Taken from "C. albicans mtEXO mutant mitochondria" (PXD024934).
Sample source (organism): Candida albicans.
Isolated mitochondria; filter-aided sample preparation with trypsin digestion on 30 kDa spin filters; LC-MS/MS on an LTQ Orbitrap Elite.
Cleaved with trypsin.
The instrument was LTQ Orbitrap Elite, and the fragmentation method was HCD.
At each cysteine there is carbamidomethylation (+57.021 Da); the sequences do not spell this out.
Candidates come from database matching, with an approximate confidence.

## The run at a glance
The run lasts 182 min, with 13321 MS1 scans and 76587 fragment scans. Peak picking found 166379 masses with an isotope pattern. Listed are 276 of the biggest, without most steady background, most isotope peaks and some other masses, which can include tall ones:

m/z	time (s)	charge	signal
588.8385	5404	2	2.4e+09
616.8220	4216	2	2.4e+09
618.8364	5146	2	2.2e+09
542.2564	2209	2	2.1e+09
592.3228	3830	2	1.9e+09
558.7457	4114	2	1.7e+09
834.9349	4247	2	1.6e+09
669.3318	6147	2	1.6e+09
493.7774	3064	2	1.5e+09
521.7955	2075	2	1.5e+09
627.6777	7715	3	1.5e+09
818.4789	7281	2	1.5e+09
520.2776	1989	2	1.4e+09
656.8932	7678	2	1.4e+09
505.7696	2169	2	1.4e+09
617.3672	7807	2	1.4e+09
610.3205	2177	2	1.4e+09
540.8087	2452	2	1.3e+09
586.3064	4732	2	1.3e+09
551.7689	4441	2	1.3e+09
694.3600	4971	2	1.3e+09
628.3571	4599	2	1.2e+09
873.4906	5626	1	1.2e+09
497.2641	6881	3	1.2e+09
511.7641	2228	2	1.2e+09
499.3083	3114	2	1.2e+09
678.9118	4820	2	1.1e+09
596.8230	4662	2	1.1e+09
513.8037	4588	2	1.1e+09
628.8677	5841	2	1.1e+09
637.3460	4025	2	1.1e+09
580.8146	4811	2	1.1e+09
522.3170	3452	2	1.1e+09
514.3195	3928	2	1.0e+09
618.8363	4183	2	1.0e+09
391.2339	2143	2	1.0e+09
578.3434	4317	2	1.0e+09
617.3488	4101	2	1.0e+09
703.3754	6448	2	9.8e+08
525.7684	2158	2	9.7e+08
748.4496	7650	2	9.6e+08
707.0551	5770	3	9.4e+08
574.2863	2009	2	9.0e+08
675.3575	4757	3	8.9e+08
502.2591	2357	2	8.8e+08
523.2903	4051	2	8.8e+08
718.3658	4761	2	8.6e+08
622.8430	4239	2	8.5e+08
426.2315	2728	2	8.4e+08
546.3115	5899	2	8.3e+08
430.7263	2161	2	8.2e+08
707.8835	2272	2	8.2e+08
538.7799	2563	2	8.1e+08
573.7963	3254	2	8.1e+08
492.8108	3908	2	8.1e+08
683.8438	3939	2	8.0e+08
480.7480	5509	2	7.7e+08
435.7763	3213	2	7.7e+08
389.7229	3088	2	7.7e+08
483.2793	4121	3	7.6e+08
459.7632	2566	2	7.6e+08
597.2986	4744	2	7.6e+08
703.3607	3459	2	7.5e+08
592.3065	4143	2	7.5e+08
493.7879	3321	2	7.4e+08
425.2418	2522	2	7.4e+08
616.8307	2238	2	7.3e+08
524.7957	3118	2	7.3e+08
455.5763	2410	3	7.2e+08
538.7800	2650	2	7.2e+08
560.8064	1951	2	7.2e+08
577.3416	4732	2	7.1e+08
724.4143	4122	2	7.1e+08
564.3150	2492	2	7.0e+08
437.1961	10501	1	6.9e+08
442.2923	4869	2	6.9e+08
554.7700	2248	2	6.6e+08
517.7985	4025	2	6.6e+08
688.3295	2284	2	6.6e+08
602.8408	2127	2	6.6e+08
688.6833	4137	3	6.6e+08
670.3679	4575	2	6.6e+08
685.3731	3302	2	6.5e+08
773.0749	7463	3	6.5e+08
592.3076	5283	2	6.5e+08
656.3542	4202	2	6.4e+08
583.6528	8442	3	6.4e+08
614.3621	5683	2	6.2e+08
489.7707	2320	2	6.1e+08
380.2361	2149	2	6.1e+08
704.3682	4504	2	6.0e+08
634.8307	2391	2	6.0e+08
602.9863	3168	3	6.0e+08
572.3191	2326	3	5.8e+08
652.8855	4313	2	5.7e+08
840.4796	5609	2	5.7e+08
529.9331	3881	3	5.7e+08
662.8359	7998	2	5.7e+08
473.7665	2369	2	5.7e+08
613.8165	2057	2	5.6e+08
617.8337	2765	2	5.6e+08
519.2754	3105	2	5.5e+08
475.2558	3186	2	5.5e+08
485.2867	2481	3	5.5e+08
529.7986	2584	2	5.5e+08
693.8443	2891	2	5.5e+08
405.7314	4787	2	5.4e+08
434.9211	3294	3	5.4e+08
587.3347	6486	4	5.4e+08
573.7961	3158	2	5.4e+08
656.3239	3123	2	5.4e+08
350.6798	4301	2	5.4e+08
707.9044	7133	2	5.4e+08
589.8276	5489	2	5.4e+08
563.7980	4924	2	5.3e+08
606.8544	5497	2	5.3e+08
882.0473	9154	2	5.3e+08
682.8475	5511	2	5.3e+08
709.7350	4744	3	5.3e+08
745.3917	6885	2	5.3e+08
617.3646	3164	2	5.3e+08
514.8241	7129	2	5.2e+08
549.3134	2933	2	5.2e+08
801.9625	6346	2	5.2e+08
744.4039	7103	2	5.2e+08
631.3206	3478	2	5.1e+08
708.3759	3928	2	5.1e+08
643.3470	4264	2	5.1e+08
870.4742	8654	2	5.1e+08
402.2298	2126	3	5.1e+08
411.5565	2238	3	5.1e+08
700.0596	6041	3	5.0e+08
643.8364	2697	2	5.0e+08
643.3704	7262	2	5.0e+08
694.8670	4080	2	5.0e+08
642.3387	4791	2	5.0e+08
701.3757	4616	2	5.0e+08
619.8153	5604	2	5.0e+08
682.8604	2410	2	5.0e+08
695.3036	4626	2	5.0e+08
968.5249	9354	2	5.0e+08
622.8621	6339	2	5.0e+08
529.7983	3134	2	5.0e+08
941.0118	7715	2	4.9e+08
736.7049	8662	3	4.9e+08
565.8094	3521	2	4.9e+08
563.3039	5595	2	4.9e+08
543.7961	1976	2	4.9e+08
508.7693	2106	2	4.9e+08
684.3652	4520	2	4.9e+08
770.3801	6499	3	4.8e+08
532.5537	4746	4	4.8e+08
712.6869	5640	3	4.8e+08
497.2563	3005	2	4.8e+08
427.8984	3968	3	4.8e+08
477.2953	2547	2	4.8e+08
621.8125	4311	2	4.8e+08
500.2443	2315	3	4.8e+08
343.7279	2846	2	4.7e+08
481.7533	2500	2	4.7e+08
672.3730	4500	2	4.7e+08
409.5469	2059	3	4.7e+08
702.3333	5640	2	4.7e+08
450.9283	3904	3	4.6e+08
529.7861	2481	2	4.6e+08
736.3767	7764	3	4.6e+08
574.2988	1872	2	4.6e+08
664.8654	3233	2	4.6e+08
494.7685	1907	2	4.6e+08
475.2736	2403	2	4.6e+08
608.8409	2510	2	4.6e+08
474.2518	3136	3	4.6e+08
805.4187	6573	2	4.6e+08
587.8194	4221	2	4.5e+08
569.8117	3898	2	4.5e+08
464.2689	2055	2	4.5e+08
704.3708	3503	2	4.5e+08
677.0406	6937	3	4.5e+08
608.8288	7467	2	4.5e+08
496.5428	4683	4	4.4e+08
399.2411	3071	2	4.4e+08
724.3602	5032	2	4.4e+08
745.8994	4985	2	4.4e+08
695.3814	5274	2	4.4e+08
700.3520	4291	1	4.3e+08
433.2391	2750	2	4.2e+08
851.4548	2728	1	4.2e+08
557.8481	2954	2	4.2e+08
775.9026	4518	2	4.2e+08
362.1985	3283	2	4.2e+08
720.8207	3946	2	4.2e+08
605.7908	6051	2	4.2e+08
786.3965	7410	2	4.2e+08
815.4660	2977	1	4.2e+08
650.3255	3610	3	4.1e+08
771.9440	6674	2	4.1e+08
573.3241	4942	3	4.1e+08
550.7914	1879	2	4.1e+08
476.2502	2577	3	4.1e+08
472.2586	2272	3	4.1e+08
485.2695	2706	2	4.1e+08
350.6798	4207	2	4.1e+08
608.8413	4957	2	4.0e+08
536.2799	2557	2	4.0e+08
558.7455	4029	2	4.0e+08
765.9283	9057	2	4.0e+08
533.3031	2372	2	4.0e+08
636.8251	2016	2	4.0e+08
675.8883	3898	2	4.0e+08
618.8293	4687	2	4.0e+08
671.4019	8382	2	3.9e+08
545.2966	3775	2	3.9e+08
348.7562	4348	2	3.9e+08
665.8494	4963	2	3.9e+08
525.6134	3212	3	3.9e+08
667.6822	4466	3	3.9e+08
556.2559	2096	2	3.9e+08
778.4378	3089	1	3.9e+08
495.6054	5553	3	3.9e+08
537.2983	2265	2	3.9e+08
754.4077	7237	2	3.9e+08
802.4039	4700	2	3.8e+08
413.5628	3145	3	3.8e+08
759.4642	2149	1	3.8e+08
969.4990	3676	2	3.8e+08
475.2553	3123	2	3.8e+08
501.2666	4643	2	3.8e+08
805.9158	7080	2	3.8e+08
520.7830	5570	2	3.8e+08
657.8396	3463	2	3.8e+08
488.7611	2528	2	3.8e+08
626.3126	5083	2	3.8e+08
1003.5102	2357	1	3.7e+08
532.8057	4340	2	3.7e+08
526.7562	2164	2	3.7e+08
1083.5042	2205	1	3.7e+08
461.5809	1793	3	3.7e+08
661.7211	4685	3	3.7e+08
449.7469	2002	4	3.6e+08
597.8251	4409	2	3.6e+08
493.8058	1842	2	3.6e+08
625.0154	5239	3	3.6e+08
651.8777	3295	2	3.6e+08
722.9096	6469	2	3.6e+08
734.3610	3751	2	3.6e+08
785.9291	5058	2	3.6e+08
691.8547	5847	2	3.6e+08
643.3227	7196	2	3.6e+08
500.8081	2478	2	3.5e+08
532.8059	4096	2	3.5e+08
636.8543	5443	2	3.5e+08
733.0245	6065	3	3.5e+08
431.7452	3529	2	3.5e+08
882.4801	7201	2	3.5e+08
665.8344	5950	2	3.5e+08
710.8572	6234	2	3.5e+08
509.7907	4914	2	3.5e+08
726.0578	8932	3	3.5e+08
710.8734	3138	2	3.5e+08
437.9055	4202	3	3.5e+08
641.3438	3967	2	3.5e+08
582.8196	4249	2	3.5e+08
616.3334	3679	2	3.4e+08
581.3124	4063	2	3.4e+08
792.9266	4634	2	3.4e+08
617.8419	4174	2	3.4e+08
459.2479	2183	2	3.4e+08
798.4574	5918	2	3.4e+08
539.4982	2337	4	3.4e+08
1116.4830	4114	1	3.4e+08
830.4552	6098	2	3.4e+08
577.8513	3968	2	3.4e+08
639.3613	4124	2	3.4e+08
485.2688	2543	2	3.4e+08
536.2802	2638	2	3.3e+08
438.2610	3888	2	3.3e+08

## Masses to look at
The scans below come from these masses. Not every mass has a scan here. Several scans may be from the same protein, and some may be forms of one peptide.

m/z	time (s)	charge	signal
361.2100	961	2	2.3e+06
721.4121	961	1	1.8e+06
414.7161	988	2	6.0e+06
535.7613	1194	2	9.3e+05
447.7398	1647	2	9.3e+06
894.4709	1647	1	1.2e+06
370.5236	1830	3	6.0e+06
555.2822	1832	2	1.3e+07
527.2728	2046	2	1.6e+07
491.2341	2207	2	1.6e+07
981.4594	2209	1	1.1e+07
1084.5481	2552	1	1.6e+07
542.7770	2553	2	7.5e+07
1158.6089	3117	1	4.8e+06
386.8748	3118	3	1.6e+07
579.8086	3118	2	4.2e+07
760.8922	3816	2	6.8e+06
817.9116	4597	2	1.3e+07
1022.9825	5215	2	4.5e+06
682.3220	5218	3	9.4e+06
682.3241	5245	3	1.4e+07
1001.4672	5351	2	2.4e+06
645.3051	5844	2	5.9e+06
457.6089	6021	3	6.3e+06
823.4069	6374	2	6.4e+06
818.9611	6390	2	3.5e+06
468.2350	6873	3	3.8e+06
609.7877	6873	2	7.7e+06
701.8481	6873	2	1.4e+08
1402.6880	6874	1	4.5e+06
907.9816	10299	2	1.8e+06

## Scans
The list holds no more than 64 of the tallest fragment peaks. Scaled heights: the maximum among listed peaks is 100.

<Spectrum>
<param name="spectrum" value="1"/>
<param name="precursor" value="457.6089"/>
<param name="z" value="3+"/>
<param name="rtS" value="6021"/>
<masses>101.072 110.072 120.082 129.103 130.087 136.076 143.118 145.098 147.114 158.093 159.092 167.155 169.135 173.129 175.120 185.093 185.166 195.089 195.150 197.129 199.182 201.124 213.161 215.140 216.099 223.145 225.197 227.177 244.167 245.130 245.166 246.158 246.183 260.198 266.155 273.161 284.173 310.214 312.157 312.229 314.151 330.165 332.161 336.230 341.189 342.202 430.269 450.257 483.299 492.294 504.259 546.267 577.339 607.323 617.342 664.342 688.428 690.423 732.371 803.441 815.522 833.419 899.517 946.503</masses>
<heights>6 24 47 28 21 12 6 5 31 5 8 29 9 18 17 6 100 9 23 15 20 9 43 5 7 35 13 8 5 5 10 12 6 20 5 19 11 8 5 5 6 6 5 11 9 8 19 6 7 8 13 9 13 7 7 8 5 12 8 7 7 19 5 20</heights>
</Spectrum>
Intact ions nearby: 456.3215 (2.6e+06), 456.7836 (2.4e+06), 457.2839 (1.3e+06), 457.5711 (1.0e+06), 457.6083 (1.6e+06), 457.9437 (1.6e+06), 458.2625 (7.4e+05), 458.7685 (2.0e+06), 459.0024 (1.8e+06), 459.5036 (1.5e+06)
Likeliest peptide: VIVILTDIYGHK
Chance of being right: 0.99
Fragment ions:
H immonium: 110.072
y1-18: 129.103
y1-17: 130.087
Y immonium: 136.076
y1: 147.114
a2: 185.166
b2-18: 195.150
b2: 213.161
y2: 284.173
int LTD-18: 312.157
b3: 312.229
int LTD: 330.165
y4: 504.259
y5: 617.342
y6: 732.371
y7: 833.419
y8: 946.503

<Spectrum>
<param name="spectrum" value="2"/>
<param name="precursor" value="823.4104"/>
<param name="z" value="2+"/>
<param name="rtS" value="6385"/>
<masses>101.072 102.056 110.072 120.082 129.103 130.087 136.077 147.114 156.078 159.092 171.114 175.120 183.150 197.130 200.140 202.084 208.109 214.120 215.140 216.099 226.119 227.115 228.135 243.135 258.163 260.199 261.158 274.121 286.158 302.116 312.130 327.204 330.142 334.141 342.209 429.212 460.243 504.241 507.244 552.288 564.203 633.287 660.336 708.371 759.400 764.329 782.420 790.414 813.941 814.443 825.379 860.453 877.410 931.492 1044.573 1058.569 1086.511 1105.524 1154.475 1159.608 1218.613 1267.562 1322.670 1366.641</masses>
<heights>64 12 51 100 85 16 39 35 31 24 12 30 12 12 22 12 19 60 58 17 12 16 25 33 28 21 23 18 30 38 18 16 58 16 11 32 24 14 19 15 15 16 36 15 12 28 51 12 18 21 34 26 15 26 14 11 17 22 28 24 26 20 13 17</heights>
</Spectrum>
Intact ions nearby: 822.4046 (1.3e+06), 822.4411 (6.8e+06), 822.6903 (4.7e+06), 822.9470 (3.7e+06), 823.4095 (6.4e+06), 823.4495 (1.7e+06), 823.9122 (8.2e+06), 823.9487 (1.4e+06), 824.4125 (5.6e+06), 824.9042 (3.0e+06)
Likeliest peptide: EIFGLDTYTVGESSK
Chance of being right: 0.90
Fragment ions:
a1: 102.056
F immonium: 120.082
y1-18: 129.103
y1-17: 130.087
Y immonium: 136.077
y1: 147.114
a2: 215.140
b2: 243.135
b4-18: 429.212
y5: 507.244
y10: 1086.511
Probable second peptide in the scan: NSQVIDLIMEQDNK/2 at m/z 823.91, with b2 202.084, y2 261.158, b3 330.142, y4 504.241, y5 633.287, y6 764.329, y7 877.410, y9 1105.524

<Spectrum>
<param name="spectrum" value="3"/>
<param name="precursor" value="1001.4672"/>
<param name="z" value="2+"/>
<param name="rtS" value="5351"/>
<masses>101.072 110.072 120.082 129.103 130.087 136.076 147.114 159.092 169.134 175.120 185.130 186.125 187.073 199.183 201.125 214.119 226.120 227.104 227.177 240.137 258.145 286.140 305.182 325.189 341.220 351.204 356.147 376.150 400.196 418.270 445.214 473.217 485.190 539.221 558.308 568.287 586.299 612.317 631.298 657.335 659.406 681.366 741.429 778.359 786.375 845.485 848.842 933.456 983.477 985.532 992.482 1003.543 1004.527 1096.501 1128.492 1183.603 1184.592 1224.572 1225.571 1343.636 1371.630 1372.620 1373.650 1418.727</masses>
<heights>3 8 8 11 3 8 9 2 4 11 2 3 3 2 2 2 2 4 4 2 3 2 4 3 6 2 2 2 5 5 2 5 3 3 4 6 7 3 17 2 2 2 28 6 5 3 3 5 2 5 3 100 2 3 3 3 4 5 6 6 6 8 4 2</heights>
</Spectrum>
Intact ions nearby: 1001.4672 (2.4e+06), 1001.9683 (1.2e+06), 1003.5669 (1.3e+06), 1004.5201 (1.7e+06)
Likeliest peptide: RAGDSVAEFYQFPEEEK
Chance of being right: 0.99
Fragment ions:
Q immonium: 101.072
F immonium: 120.082
y1-18: 129.103
y1-17: 130.087
Y immonium: 136.076
y1: 147.114
y2-18: 258.145
int PEE: 356.147
b4: 400.196
int PEEE: 485.190
b6-18: 568.287
b6: 586.299
y5: 631.298
b7: 657.335
y6: 778.359
b8: 786.375
b9: 933.456
b10: 1096.501
b11: 1224.572
b11 13C: 1225.571
a12: 1343.636
b12: 1371.630

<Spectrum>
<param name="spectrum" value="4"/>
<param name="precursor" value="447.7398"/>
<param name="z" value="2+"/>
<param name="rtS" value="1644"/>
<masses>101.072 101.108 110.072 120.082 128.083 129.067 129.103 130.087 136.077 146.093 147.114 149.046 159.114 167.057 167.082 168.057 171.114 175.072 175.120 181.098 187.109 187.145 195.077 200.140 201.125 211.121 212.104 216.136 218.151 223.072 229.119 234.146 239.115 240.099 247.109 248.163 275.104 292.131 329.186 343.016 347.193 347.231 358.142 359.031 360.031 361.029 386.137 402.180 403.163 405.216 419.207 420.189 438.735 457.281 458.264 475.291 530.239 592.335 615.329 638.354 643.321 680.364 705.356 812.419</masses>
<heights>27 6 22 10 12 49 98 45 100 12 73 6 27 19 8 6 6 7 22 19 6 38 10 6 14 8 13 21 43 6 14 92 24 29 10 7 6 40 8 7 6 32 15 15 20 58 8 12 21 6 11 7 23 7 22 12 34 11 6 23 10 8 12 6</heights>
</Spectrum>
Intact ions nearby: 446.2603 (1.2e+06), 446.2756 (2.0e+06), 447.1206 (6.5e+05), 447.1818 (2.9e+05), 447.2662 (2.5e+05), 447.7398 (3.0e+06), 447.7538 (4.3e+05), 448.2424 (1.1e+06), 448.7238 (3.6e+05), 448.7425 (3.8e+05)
Likeliest peptide: QQYQISK
Chance of being right: 0.99
Fragment ions:
a1: 101.072
K immonium: 101.108
y1-18: 129.103
y1-17: 130.087
Y immonium: 136.077
y1: 147.114
int IS: 201.125
y2-18: 216.136
y2: 234.146
b2-18: 239.115
b2-17: 240.099
int QY: 292.131
int QIS: 329.186
y3: 347.231
b3-18: 402.180
b3-17: 403.163
int YQI: 405.216
b3: 420.189
p-18^2: 438.735
y4-18: 457.281
y4-17: 458.264
y4: 475.291
b4-18: 530.239
y5: 638.354
b5-18: 643.321

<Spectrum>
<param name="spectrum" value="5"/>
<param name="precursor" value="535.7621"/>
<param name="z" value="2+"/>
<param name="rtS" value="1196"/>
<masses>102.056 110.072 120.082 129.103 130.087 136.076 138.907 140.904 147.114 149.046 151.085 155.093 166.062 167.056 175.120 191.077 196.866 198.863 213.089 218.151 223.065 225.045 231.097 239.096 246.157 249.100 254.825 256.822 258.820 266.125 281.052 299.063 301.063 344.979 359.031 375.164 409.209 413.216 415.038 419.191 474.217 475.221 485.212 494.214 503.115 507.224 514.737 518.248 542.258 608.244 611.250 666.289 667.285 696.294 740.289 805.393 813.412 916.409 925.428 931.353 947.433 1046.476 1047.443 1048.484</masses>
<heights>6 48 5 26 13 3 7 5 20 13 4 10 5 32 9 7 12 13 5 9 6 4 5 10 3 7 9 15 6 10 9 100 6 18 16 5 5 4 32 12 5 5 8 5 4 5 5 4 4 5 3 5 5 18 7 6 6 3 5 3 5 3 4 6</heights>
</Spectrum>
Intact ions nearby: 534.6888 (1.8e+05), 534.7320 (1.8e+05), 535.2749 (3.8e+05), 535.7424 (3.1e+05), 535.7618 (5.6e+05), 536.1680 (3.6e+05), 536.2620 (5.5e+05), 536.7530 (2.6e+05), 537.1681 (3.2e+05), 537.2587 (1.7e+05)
Likeliest peptide: HQTEDELAK
Chance of being right: 0.99
Fragment ions:
E immonium: 102.056
H immonium: 110.072
y1-18: 129.103
y1-17: 130.087
y1: 147.114
y2: 218.151
b2-17: 249.100
b2: 266.125
b5: 611.250
b6: 740.289
y7: 805.393

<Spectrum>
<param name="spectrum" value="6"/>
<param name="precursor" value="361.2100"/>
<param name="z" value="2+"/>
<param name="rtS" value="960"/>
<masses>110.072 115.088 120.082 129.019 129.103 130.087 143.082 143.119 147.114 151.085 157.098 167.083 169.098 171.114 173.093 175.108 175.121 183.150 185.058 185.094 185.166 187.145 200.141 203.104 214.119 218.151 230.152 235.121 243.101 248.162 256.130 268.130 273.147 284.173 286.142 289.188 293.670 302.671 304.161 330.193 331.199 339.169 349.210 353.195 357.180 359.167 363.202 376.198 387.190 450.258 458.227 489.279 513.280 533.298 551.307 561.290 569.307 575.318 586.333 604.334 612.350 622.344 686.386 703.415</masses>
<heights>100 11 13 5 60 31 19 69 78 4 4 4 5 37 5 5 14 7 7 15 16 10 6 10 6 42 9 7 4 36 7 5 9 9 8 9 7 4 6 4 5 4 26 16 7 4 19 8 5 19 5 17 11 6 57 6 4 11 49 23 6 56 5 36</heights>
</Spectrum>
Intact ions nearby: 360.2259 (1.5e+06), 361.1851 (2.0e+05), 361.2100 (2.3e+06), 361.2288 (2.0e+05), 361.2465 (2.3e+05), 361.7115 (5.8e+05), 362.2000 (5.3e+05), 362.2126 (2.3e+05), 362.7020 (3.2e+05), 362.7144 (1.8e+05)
Likeliest peptide: VATTTTK
Chance of being right: 0.99
Fragment ions:
y1-18: 129.103
y1-17: 130.087
a2: 143.119
y1: 147.114
b2: 171.114
int AT: 173.093
int TT-28: 175.108
int TT-18: 185.094
int TT: 203.104
y2-18: 230.152
y2: 248.162
y6-18^2: 302.671
y3-18: 331.199
y3: 349.210
y4: 450.258
y5-18: 533.298
y5: 551.307
y6-18: 604.334
y6: 622.344

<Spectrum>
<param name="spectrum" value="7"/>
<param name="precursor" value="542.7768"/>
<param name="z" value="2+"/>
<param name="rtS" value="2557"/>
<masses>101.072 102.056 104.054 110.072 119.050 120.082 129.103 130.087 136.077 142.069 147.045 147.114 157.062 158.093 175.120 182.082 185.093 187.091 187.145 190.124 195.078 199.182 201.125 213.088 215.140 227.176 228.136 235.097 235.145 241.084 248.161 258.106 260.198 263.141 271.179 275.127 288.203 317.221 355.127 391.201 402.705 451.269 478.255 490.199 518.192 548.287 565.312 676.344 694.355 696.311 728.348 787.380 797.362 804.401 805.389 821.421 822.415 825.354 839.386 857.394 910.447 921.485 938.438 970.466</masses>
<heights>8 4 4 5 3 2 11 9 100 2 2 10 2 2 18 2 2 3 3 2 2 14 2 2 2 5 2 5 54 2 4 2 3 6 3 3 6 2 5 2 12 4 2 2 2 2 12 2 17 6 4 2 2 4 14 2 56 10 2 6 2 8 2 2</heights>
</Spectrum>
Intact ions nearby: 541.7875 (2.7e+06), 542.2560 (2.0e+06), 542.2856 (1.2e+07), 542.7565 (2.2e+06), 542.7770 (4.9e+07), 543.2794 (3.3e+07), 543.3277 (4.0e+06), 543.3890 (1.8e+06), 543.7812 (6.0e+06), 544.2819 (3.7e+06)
Likeliest peptide: YVQENYIR
Chance of being right: 0.99
Fragment ions:
Q immonium: 101.072
E immonium: 102.056
Y immonium: 136.077
y1-17: 158.093
y1: 175.120
int VQ: 228.136
a2: 235.145
b2: 263.141
y2-17: 271.179
y2: 288.203
b3: 391.201
y6-18^2: 402.705
y3: 451.269
y4-17: 548.287
y4: 565.312
y5-18: 676.344
y5: 694.355
y6-18: 804.401
y6-17: 805.389
y6: 822.415
y7: 921.485

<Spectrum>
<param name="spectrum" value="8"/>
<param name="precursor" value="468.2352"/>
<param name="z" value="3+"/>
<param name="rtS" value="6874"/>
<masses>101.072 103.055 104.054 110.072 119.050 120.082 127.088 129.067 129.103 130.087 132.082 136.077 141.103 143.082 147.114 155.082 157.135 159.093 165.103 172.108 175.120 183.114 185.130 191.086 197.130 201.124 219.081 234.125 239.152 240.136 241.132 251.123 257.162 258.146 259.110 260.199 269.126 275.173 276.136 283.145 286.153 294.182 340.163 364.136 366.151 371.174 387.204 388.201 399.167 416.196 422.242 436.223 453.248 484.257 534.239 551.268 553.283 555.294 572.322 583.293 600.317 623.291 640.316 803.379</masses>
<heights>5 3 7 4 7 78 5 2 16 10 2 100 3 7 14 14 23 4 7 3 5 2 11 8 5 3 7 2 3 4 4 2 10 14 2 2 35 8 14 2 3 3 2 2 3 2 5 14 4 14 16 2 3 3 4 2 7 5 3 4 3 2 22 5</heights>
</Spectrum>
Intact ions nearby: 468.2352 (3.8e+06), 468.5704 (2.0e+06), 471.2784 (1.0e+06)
Likeliest peptide: LAPGNFYSMFQK
Chance of being right: 0.99
Fragment ions:
Q immonium: 101.072
M immonium: 104.054
F immonium: 120.082
int PG-28: 127.088
y1-18: 129.103
y1-17: 130.087
Y immonium: 136.077
y1: 147.114
int PG: 155.082
a2: 157.135
b2: 185.130
int SM-28: 191.086
int SM: 219.081
y2-18: 257.162
y2-17: 258.146
int PGN: 269.126
y2: 275.173
int FQ: 276.136
int APGN: 340.163
int SMF: 366.151
int PGNF: 416.196
y3: 422.242
b5-17: 436.223
b5: 453.248
y4: 553.283
a6: 572.322
b6-17: 583.293
b6: 600.317
y5-17: 623.291
y5: 640.316
y6: 803.379

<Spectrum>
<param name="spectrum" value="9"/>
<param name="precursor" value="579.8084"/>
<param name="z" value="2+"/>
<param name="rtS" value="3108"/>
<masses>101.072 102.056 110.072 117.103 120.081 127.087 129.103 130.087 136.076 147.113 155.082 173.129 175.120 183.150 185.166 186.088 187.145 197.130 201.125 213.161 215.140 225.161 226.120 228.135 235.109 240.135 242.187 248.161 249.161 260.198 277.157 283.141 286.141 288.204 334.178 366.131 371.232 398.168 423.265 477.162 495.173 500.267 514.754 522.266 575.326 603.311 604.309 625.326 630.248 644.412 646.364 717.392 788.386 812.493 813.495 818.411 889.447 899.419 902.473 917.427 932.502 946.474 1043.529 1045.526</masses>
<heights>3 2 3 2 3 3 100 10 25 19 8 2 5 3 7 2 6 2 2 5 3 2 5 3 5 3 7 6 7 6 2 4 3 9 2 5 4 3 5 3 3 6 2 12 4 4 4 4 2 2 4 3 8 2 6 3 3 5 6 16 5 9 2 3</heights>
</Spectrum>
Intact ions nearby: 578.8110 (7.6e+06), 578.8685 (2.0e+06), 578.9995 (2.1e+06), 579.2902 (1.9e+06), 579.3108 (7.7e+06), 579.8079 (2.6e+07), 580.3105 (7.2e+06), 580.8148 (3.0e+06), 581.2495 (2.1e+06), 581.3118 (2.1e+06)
Likeliest peptide: LKEYSDYLK
Chance of being right: 0.99
Fragment ions:
E immonium: 102.056
y1-18: 129.103
y1-17: 130.087
Y immonium: 136.076
y1: 147.113
b2-17: 225.161
b2: 242.187
y2: 260.198
int YSD: 366.131
b3: 371.232
y3: 423.265
int EYSD: 495.173
y8-17^2: 514.754
b5-18: 603.311
y5: 625.326
y6: 788.386
b7: 899.419
y7: 917.427
y8: 1045.526

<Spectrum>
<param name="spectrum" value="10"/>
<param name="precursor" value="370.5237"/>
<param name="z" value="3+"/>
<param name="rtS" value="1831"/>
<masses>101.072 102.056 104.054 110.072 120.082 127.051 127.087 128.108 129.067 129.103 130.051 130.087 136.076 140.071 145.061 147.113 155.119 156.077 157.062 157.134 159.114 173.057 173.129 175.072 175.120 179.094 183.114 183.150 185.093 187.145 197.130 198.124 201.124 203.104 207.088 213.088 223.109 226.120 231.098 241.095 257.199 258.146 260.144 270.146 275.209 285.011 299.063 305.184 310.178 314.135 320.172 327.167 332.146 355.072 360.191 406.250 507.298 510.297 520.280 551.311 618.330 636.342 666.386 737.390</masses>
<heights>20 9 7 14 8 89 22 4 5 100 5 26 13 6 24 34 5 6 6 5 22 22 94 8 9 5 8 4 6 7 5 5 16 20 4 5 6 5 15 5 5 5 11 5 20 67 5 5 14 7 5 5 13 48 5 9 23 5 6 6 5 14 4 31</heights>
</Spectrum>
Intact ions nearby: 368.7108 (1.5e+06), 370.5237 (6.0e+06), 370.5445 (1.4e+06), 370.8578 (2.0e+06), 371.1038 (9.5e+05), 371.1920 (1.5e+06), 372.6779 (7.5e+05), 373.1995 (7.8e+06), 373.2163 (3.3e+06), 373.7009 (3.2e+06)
Likeliest peptide: GDSLTETMKK
Chance of being right: 0.99
Fragment ions:
E immonium: 102.056
M immonium: 104.054
y1-18: 129.103
y1-17: 130.087
a2: 145.061
y1: 147.113
b2: 173.057
y2-18: 257.199
y2: 275.209
int TET-18: 314.135
int TET: 332.146
y6-18^2: 360.191
y3: 406.250
y4: 507.298
y5-18: 618.330
y5: 636.342
y6: 737.390

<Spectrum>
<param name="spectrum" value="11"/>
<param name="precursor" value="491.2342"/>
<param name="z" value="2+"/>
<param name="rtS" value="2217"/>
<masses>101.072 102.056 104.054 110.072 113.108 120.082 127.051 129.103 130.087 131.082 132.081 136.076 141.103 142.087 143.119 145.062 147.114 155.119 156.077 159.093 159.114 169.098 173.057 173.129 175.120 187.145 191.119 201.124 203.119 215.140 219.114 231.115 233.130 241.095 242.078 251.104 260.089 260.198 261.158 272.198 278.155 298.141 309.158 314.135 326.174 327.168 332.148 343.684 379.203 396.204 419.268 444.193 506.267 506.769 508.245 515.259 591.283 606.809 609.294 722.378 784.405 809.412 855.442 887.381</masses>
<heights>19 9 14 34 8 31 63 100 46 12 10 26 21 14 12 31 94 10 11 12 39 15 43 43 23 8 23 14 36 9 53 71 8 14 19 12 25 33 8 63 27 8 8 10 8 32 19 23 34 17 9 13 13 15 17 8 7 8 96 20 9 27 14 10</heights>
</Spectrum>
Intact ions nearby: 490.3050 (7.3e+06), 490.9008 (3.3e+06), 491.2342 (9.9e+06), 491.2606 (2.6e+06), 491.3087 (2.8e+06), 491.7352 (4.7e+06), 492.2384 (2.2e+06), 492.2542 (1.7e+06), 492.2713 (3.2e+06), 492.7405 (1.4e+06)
Relative to scan 10, this peptide measures about 128.10 Da lighter. The peaks in common include scan 10's b2 and y1. Shifted by that mass: that scan's y3 to 278.155 (y2 here), y4 to 379.203 (y3 here), y5 to 508.245 (y4 here), y6 to 609.294 (y5 here).
Likeliest peptide: GDSLTETMK
Chance of being right: 0.99
Fragment ions:
E immonium: 102.056
M immonium: 104.054
y1-18: 129.103
y1-17: 130.087
a2: 145.062
y1: 147.114
b2: 173.057
b3-18: 242.078
b3: 260.089
y2: 278.155
int TET-18: 314.135
int TET: 332.148
y3: 379.203
y7-18^2: 396.204
y4: 508.245
y5-18: 591.283
y5: 609.294
y6: 722.378
y7: 809.412

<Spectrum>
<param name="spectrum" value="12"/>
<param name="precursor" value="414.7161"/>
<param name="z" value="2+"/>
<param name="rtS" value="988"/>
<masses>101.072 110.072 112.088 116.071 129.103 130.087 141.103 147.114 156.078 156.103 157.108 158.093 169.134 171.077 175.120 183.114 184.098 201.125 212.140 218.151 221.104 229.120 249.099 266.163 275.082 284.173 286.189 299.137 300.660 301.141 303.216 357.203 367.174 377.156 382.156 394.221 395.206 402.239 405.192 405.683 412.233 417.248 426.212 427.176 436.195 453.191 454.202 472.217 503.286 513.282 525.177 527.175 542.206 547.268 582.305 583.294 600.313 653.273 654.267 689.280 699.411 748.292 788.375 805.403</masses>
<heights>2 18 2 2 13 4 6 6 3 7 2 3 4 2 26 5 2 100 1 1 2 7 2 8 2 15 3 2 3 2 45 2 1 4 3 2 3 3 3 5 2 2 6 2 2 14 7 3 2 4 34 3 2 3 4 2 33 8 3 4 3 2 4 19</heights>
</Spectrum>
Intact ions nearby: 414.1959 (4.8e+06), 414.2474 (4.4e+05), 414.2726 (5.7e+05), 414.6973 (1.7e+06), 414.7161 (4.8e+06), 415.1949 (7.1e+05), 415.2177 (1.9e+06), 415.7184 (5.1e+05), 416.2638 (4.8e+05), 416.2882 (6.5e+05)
Likeliest peptide: DISTQHK
Chance of being right: 0.99
Fragment ions:
Q immonium: 101.072
H immonium: 110.072
y1-18: 129.103
y1-17: 130.087
y1: 147.114
a2: 201.125
b2: 229.120
y2-18: 266.163
y2: 284.173
y5^2: 300.660
y6^2: 357.203
int TQH: 367.174
y3-18: 394.221
y3-17: 395.206
y3: 412.233
y4: 513.282
y5-18: 582.305
y5: 600.313

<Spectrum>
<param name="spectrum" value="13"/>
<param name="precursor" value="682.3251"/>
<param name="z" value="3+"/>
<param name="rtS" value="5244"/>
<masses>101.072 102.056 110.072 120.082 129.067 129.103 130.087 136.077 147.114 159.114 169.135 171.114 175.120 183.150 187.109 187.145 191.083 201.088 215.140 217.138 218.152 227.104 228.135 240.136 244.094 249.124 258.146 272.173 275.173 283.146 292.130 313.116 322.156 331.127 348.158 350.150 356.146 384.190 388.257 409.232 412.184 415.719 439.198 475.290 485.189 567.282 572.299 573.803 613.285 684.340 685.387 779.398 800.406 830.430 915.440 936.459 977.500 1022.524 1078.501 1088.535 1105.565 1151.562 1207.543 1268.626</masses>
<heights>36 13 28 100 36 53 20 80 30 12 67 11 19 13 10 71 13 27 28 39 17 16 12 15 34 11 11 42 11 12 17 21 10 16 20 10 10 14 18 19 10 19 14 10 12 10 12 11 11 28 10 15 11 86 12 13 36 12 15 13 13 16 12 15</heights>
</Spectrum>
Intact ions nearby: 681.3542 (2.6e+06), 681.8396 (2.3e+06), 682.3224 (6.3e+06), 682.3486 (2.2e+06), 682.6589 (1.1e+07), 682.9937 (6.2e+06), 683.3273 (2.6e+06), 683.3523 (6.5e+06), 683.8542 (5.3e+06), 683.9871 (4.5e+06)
Likeliest peptide: AGDSVAEFYQFPEEEKAK
Chance of being right: 0.99
Fragment ions:
a2: 101.072
E immonium: 102.056
F immonium: 120.082
b2: 129.067
y1-18: 129.103
y1-17: 130.087
Y immonium: 136.077
y1: 147.114
int SV-28: 159.114
int VA: 171.114
int SV: 187.109
int AE: 201.088
y2: 218.152
int PE: 227.104
int EK-18: 240.136
b3: 244.094
int EK: 258.146
int YQ: 292.130
b4-18: 313.116
b4: 331.127
int AEF: 348.158
int PEE: 356.146
b5-18: 412.184
y7^2: 415.719
int FYQ: 439.198
y4: 475.290
int PEEE: 485.189
int PEEEK: 613.285
y7: 830.430
y8: 977.500
y9-17: 1088.535
y9: 1105.565
y10: 1268.626

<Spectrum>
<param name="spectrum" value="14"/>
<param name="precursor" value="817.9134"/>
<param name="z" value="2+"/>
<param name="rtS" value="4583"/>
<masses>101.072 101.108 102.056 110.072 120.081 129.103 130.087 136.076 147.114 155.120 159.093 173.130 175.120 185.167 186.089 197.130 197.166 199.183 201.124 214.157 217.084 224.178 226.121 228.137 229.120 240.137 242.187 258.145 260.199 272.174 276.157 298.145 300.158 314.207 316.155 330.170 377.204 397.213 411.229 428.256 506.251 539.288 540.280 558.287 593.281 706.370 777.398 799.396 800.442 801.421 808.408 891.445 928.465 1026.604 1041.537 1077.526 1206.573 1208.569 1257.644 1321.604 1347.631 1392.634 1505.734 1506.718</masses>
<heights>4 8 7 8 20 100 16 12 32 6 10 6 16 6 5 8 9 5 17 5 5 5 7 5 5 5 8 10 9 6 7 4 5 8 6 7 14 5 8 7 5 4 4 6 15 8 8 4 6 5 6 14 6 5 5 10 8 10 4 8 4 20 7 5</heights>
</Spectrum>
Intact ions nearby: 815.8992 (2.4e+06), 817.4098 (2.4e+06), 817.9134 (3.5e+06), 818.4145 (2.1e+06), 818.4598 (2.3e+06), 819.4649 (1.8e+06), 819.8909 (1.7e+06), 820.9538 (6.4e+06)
Likeliest peptide: KLADEWNALSETEK isolated at M+1
Chance of being right: 0.99
Fragment ions:
a1: 101.108
E immonium: 102.056
y1-18: 129.103
y1-17: 130.087
y1: 147.114
W immonium: 159.093
int LS-28: 173.130
int NA: 186.089
int LS: 201.124
int SE: 217.084
b2-18: 224.178
b2: 242.187
y2-18: 258.145
y2: 276.157
int LAD: 300.158
int LSE: 330.170
y3: 377.204
b4-17: 411.229
b4: 428.256
y4: 506.251
b5-18: 539.288
b5-17: 540.280
y5: 593.281
y6: 706.370
y7: 777.398
p-18^2: 808.408
y8: 891.445
b8: 928.465
b9: 1041.537
y9: 1077.526
y10: 1206.573
y11: 1321.604
y12: 1392.634
y13: 1505.734

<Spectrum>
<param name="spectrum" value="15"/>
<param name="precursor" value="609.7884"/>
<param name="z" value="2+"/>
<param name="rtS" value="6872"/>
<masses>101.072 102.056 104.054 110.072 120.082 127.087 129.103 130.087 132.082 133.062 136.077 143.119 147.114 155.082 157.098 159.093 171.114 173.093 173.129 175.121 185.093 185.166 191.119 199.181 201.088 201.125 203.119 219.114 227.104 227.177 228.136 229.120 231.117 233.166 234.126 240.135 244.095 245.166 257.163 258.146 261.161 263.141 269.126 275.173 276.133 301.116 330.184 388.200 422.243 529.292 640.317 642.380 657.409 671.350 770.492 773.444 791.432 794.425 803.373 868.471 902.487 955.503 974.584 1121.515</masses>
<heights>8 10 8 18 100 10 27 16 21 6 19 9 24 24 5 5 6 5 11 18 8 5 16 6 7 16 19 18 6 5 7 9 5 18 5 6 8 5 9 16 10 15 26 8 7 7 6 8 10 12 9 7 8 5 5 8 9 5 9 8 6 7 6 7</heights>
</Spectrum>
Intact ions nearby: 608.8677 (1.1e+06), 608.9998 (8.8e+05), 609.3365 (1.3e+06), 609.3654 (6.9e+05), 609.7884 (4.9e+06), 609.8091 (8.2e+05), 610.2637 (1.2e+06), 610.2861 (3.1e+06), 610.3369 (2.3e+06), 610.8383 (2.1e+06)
Against scan 8, this peptide measures about 184.12 Da lighter. The two peak together, so the shorter may have broken off the longer in the ion source. Shared peaks include that scan's y1, y2, y3, y5 and y6. Shifted by that mass: that scan's b5 to 269.126 (b3 here).
Likeliest peptide: PGNFYSMFQK
Chance of being right: 0.99
Fragment ions:
Q immonium: 101.072
M immonium: 104.054
F immonium: 120.082
a2: 127.087
y1-18: 129.103
y1-17: 130.087
Y immonium: 136.077
y1: 147.114
b2: 155.082
y2-18: 257.163
y2-17: 258.146
b3: 269.126
y2: 275.173
y3: 422.243
y5: 640.317
y6: 803.373
y9: 1121.515

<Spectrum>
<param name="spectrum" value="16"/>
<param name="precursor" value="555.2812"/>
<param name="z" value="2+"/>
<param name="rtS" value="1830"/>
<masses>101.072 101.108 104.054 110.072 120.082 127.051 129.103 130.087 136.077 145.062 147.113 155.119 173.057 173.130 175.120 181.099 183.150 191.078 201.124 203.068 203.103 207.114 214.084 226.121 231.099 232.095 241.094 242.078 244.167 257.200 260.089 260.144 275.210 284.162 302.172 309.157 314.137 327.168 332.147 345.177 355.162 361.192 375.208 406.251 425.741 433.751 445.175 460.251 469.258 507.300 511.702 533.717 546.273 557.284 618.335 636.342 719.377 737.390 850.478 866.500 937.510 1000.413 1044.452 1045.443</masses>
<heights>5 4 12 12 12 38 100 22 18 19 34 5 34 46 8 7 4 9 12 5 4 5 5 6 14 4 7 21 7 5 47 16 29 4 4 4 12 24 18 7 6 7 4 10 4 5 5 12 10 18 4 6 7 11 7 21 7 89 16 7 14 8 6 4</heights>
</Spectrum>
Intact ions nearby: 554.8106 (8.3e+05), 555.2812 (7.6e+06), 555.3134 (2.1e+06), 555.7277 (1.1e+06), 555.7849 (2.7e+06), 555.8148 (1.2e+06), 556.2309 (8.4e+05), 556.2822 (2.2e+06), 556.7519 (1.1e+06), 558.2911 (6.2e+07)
Same neutral mass as scan 10, at another charge and at about the same time. Shared peaks include that scan's b2, y1, y2, y3, y4, y5 and y6.
Likeliest peptide: GDSLTETMKK
Chance of being right: 0.99
Fragment ions:
K immonium: 101.108
M immonium: 104.054
y1-18: 129.103
y1-17: 130.087
a2: 145.062
y1: 147.113
b2: 173.057
int SL-28: 173.130
int SL: 201.124
int DS: 203.068
int TE-28: 203.103
int TE: 231.099
a3: 232.095
b3-18: 242.078
y2-18: 257.200
b3: 260.089
int MK: 260.144
y2: 275.210
int SLT-18: 284.162
int SLT: 302.172
int TET-18: 314.137
int TET: 332.147
b4-18: 355.162
int TMK: 361.192
y3: 406.251
y7^2: 425.741
y8-18^2: 460.251
y8^2: 469.258
y4: 507.300
p-18^2: 546.273
y5-18: 618.335
y5: 636.342
y6-18: 719.377
y6: 737.390
y7: 850.478
y8: 937.510

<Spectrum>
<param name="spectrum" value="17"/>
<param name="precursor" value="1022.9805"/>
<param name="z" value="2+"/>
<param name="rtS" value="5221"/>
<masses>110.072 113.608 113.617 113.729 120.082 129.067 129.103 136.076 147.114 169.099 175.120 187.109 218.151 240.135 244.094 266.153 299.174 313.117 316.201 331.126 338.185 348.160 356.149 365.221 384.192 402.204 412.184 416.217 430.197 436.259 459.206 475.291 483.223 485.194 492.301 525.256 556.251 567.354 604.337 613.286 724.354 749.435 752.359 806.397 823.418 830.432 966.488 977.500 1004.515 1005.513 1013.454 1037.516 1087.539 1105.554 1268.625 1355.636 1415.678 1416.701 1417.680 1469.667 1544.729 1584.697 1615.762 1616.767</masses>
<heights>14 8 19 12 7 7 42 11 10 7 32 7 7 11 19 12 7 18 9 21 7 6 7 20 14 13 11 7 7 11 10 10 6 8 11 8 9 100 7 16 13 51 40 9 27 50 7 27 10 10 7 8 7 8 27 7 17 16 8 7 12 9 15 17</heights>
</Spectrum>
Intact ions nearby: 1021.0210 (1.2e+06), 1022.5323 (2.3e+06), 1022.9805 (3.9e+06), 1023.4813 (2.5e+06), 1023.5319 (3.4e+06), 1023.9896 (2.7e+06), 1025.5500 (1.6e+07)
Same neutral mass as scan 13, at another charge and at about the same time. The peaks in common include that scan's b4, y1, y2, y4, y7, y8, y9 and y10.
Likeliest peptide: AGDSVAEFYQFPEEEKAK
Chance of being right: 0.99
Fragment ions:
F immonium: 120.082
b2: 129.067
y1-18: 129.103
Y immonium: 136.076
y1: 147.114
y2: 218.151
b3: 244.094
b4-18: 313.117
b4: 331.126
int AEF: 348.160
int PEE: 356.149
a5: 402.204
b5-18: 412.184
b5: 430.197
y4: 475.291
b6-18: 483.223
int PEEE: 485.194
y5: 604.337
int PEEEK: 613.286
y7: 830.432
y8: 977.500
y9-18: 1087.539
y9: 1105.554
y10: 1268.625
y12: 1544.729
y13: 1615.762
y13 13C: 1616.767

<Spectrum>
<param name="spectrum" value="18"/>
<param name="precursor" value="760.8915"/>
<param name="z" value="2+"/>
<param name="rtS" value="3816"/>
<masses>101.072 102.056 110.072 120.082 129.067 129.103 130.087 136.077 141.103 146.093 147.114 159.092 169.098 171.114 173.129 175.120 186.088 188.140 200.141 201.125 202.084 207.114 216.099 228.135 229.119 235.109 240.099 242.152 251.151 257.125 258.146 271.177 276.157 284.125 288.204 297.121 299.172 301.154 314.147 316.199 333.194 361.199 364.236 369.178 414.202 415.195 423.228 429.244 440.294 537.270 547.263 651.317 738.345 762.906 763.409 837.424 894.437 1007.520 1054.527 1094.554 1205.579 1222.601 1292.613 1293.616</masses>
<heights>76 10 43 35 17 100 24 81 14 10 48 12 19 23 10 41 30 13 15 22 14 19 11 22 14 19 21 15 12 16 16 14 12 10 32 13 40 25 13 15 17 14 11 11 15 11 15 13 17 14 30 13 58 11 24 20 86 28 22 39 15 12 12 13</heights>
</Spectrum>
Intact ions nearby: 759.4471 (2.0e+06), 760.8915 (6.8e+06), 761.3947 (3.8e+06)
Likeliest peptide: LGQQSLGVSNNFEK
Chance of being right: 0.99
Fragment ions:
Q immonium: 101.072
E immonium: 102.056
F immonium: 120.082
y1-18: 129.103
y1-17: 130.087
y1: 147.114
b2: 171.114
y2-18: 258.146
a3: 271.177
y2: 276.157
b3: 299.172
int VSN: 301.154
int GQQ: 314.147
int VSNN: 415.195
y3: 423.228
y4: 537.270
y5: 651.317
y6: 738.345
y8: 894.437
y9: 1007.520
y10: 1094.554
y11-17: 1205.579

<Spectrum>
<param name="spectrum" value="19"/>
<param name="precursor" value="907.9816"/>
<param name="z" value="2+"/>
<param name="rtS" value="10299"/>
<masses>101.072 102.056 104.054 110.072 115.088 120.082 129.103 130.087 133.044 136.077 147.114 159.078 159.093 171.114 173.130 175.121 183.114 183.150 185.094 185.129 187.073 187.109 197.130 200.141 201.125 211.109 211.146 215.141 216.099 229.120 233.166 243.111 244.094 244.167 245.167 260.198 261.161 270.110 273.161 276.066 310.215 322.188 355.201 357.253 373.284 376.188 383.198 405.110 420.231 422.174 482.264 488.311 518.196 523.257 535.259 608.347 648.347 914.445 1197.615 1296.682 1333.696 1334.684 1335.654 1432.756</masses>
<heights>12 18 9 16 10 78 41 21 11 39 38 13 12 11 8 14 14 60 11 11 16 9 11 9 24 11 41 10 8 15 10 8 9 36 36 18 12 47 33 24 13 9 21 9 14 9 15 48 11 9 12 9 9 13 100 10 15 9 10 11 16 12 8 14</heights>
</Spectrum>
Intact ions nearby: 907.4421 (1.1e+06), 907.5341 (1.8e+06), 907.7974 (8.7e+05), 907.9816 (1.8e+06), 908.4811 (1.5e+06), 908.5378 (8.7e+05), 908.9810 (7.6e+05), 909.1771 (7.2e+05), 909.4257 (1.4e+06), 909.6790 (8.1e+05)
Likeliest peptide: GDPIVSFDELQAWLPK
Chance of being right: 0.60
Not ruled out: other, probability 0.40
Fragment ions:
Q immonium: 101.072
E immonium: 102.056
F immonium: 120.082
y1-18: 129.103
y1-17: 130.087
y1: 147.114
W immonium: 159.093
y2: 244.167
b3: 270.110
int PIV: 310.215
a4: 355.201
y3: 357.253
b4: 383.198
b5: 482.264
y11: 1333.696
y12: 1432.756

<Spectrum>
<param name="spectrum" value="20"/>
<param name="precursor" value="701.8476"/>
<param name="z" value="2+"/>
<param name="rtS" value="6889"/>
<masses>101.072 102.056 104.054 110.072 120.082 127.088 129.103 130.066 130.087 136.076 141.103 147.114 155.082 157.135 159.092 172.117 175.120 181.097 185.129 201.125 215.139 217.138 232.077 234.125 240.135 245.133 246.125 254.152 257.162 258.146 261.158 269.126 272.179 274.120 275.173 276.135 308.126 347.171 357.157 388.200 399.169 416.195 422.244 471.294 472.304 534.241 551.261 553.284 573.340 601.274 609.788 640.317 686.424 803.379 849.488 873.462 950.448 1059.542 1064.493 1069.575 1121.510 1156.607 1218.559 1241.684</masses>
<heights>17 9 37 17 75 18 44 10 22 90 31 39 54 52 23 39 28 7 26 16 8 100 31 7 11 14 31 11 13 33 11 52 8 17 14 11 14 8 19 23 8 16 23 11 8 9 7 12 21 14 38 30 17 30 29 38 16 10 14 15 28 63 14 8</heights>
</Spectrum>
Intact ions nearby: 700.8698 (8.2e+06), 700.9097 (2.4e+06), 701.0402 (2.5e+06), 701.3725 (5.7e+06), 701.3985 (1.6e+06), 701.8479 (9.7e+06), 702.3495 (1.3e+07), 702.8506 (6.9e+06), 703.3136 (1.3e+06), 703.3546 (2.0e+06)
Same neutral mass as scan 8, in a different charge state and at about the same time. Recurring here: scan 8's b2, y1, y2, y3, y4, y5 and y6.
Likeliest peptide: LAPGNFYSMFQK
Chance of being right: 0.99
Fragment ions:
Q immonium: 101.072
M immonium: 104.054
F immonium: 120.082
y1-18: 129.103
y1-17: 130.087
Y immonium: 136.076
y1: 147.114
a2: 157.135
b2: 185.129
y2-18: 257.162
y2-17: 258.146
int PGN: 269.126
y2: 275.173
int PGNF: 416.195
y3: 422.244
y4: 553.284
y10-17^2: 601.274
y10^2: 609.788
y5: 640.317
y6: 803.379
y7: 950.448
y8: 1064.493
y9: 1121.510
y10: 1218.559
Probable second peptide in the scan: MISGYYLGEVLR/2 at m/z 700.87, with y1 175.120, b2 245.133, y5 573.340, y6 686.424, y7 849.488, y9 1069.575, y10 1156.607

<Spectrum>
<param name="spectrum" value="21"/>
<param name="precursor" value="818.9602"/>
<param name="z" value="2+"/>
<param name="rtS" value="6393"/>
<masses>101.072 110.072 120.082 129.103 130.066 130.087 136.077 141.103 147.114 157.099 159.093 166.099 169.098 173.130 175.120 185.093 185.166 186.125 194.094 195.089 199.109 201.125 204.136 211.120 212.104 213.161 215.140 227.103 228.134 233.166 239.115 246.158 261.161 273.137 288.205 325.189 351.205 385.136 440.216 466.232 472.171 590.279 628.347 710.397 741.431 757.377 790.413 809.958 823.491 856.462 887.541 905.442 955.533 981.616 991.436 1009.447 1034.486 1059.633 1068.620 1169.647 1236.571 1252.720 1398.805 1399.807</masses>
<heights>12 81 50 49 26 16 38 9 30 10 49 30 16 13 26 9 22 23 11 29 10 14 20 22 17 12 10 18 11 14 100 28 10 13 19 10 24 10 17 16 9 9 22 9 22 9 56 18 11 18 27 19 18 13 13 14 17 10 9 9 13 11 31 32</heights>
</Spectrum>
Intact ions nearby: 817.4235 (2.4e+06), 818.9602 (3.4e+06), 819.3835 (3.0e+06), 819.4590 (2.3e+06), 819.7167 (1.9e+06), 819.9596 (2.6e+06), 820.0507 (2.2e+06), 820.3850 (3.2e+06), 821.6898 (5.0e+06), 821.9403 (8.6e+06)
Likeliest peptide: HTPEITAPIVNGFLK
Chance of being right: 0.90
Fragment ions:
H immonium: 110.072
F immonium: 120.082
y1-18: 129.103
y1-17: 130.087
y1: 147.114
a2: 211.120
b2: 239.115
int PIVNGF: 628.347
y14-18^2: 741.431
p-18^2: 809.958
y8: 887.541
y10: 1059.633
y13: 1398.805
y13 13C: 1399.807
Probable second peptide in the scan: KDTSSASTSGSINWEDPNLDFGK/3 at m/z 819.38, with y2 204.136, y3 351.205, y4 466.232, b6 590.279, y7 790.413, y8 905.442, b11 1009.447, y9 1034.486, b13 1236.571

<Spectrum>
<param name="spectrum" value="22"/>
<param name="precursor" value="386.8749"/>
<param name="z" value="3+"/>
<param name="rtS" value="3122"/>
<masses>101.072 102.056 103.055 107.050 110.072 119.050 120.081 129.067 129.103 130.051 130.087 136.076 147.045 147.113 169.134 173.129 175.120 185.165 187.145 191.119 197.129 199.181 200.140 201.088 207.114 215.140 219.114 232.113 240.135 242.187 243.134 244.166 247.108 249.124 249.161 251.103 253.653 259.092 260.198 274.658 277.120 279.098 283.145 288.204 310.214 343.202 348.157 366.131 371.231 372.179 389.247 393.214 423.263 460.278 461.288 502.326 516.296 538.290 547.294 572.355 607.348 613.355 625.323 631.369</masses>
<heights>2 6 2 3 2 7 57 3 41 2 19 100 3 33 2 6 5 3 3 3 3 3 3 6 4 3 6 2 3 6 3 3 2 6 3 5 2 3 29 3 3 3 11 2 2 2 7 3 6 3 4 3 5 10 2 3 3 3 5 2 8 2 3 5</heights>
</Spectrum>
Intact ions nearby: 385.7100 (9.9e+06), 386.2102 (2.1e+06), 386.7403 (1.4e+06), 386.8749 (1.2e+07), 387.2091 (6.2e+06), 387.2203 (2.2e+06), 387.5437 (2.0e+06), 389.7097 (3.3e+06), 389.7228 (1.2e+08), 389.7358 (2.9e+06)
Same neutral mass as scan 9, in a different charge state and at about the same time. The peaks in common include scan 9's b2, b3, y1, y2, y3 and y5.
Likeliest peptide: LKEYSDYLK
Chance of being right: 0.99
Fragment ions:
E immonium: 102.056
y1-18: 129.103
y1-17: 130.087
Y immonium: 136.076
y1: 147.113
b2: 242.187
int YS: 251.103
y2: 260.198
int DY: 279.098
int YSD: 366.131
b3: 371.231
y3: 423.263
y4: 538.290
y5: 625.323

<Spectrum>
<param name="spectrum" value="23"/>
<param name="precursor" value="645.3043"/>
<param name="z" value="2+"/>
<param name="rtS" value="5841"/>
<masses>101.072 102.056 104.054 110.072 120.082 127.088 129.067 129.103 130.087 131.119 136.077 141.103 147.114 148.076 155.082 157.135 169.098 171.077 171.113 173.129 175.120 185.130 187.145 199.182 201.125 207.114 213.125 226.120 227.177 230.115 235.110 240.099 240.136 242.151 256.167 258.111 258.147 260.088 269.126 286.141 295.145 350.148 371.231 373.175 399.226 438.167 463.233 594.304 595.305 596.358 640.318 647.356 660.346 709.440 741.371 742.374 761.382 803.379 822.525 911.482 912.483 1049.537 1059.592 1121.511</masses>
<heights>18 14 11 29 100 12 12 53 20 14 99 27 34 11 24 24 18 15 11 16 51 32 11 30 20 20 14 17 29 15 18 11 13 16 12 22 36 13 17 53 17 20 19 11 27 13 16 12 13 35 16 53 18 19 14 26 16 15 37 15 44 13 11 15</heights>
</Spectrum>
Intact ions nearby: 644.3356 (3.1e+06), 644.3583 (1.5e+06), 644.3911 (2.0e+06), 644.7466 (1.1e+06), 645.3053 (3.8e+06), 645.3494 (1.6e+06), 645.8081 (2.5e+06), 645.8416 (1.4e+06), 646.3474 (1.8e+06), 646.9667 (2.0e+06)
Relative to scan 15, the neutral mass is about 71.03 Da heavier. Shared peaks include that scan's y1, y5, y6 and y9. Shifted by that mass: that scan's b2 to 226.120 (b3 here).
Likeliest peptide: APGNFYSMFQK
Chance of being right: 0.75
Not ruled out: other, probability 0.25
Fragment ions:
Q immonium: 101.072
M immonium: 104.054
F immonium: 120.082
y1-18: 129.103
y1-17: 130.087
Y immonium: 136.077
a2: 141.103
y1: 147.114
b2: 169.098
b3: 226.120
y2-17: 258.147
int PGN: 269.126
y5: 640.318
y6: 803.379
y9: 1121.511

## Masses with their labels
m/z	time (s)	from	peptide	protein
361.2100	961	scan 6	VATTTTK	HMG box domain-containing protein (A0A8H6F091)
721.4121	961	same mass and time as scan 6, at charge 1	VATTTTK	HMG box domain-containing protein (A0A8H6F091)
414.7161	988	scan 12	DISTQHK	HMG box domain-containing protein (A0A8H6F091)
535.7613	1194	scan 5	HQTEDELAK	Dienelactone hydrolase domain-containing protein (A0A1D8PLD7)
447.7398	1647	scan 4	QQYQISK	HMG box domain-containing protein (A0A8H6F091)
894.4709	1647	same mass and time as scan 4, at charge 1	QQYQISK	HMG box domain-containing protein (A0A8H6F091)
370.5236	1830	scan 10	GDSLTETMKK	HMG box domain-containing protein (A0A8H6F091)
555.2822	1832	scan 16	GDSLTETMKK	HMG box domain-containing protein (A0A8H6F091)
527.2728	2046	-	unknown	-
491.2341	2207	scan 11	GDSLTETMK	HMG box domain-containing protein (A0A8H6F091)
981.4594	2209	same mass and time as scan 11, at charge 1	GDSLTETMK	HMG box domain-containing protein (A0A8H6F091)
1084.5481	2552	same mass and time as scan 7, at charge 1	YVQENYIR	HMG box domain-containing protein (A0A8H6F091)
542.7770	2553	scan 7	YVQENYIR	HMG box domain-containing protein (A0A8H6F091)
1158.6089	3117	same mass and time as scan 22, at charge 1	LKEYSDYLK	HMG box domain-containing protein (A0A8H6F091)
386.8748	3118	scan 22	LKEYSDYLK	HMG box domain-containing protein (A0A8H6F091)
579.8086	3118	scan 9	LKEYSDYLK	HMG box domain-containing protein (A0A8H6F091)
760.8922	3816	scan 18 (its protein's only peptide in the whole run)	LGQQSLGVSNNFEK	PUP3 (rests on one peptide)
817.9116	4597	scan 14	KLADEWNALSETEK isolated at M+1	HMG box domain-containing protein (A0A8H6F091)
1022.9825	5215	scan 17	AGDSVAEFYQFPEEEKAK	HMG box domain-containing protein (A0A8H6F091)
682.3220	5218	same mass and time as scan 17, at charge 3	AGDSVAEFYQFPEEEKAK	HMG box domain-containing protein (A0A8H6F091)
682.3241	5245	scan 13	AGDSVAEFYQFPEEEKAK	HMG box domain-containing protein (A0A8H6F091)
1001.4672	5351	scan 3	RAGDSVAEFYQFPEEEK	HMG box domain-containing protein (A0A8H6F091)
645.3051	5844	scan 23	APGNFYSMFQK (uncertain)	HMG box domain-containing protein (A0A8H6F091), if the peptide is right
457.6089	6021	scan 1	VIVILTDIYGHK	Dienelactone hydrolase domain-containing protein (A0A1D8PLD7)
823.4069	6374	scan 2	EIFGLDTYTVGESSK	Dienelactone hydrolase domain-containing protein (A0A1D8PLD7)
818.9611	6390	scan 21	HTPEITAPIVNGFLK	Dienelactone hydrolase domain-containing protein (A0A1D8PLD7)
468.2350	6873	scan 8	LAPGNFYSMFQK	HMG box domain-containing protein (A0A8H6F091)
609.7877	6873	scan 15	PGNFYSMFQK	HMG box domain-containing protein (A0A8H6F091)
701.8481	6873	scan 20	LAPGNFYSMFQK	HMG box domain-containing protein (A0A8H6F091)
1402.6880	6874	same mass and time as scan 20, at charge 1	LAPGNFYSMFQK	HMG box domain-containing protein (A0A8H6F091)
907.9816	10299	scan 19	GDPIVSFDELQAWLPK (uncertain)	Dienelactone hydrolase domain-containing protein (A0A1D8PLD7), if the peptide is right

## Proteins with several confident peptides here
- Scans 1, 2, 5 and 21: 4 peptides of Dienelactone hydrolase domain-containing protein (CAALFM_C401840CA, A0A1D8PLD7). These scans cover residues 26-52, 94-108 and 181-189 of its 243 residues. Scan 19 may belong here too.
- Scans 3, 4, 6, 7, 8, 9, 10, 11, 12, 13, 14, 15, 16, 17, 20 and 22: 12 peptides of HMG box domain-containing protein (FOB64_005898, A0A8H6F091). These scans cover residues 8-14, 64-70, 89-100, 102-120, 150-187 and 205-213 of its 224 residues. Scan 23 may belong here too.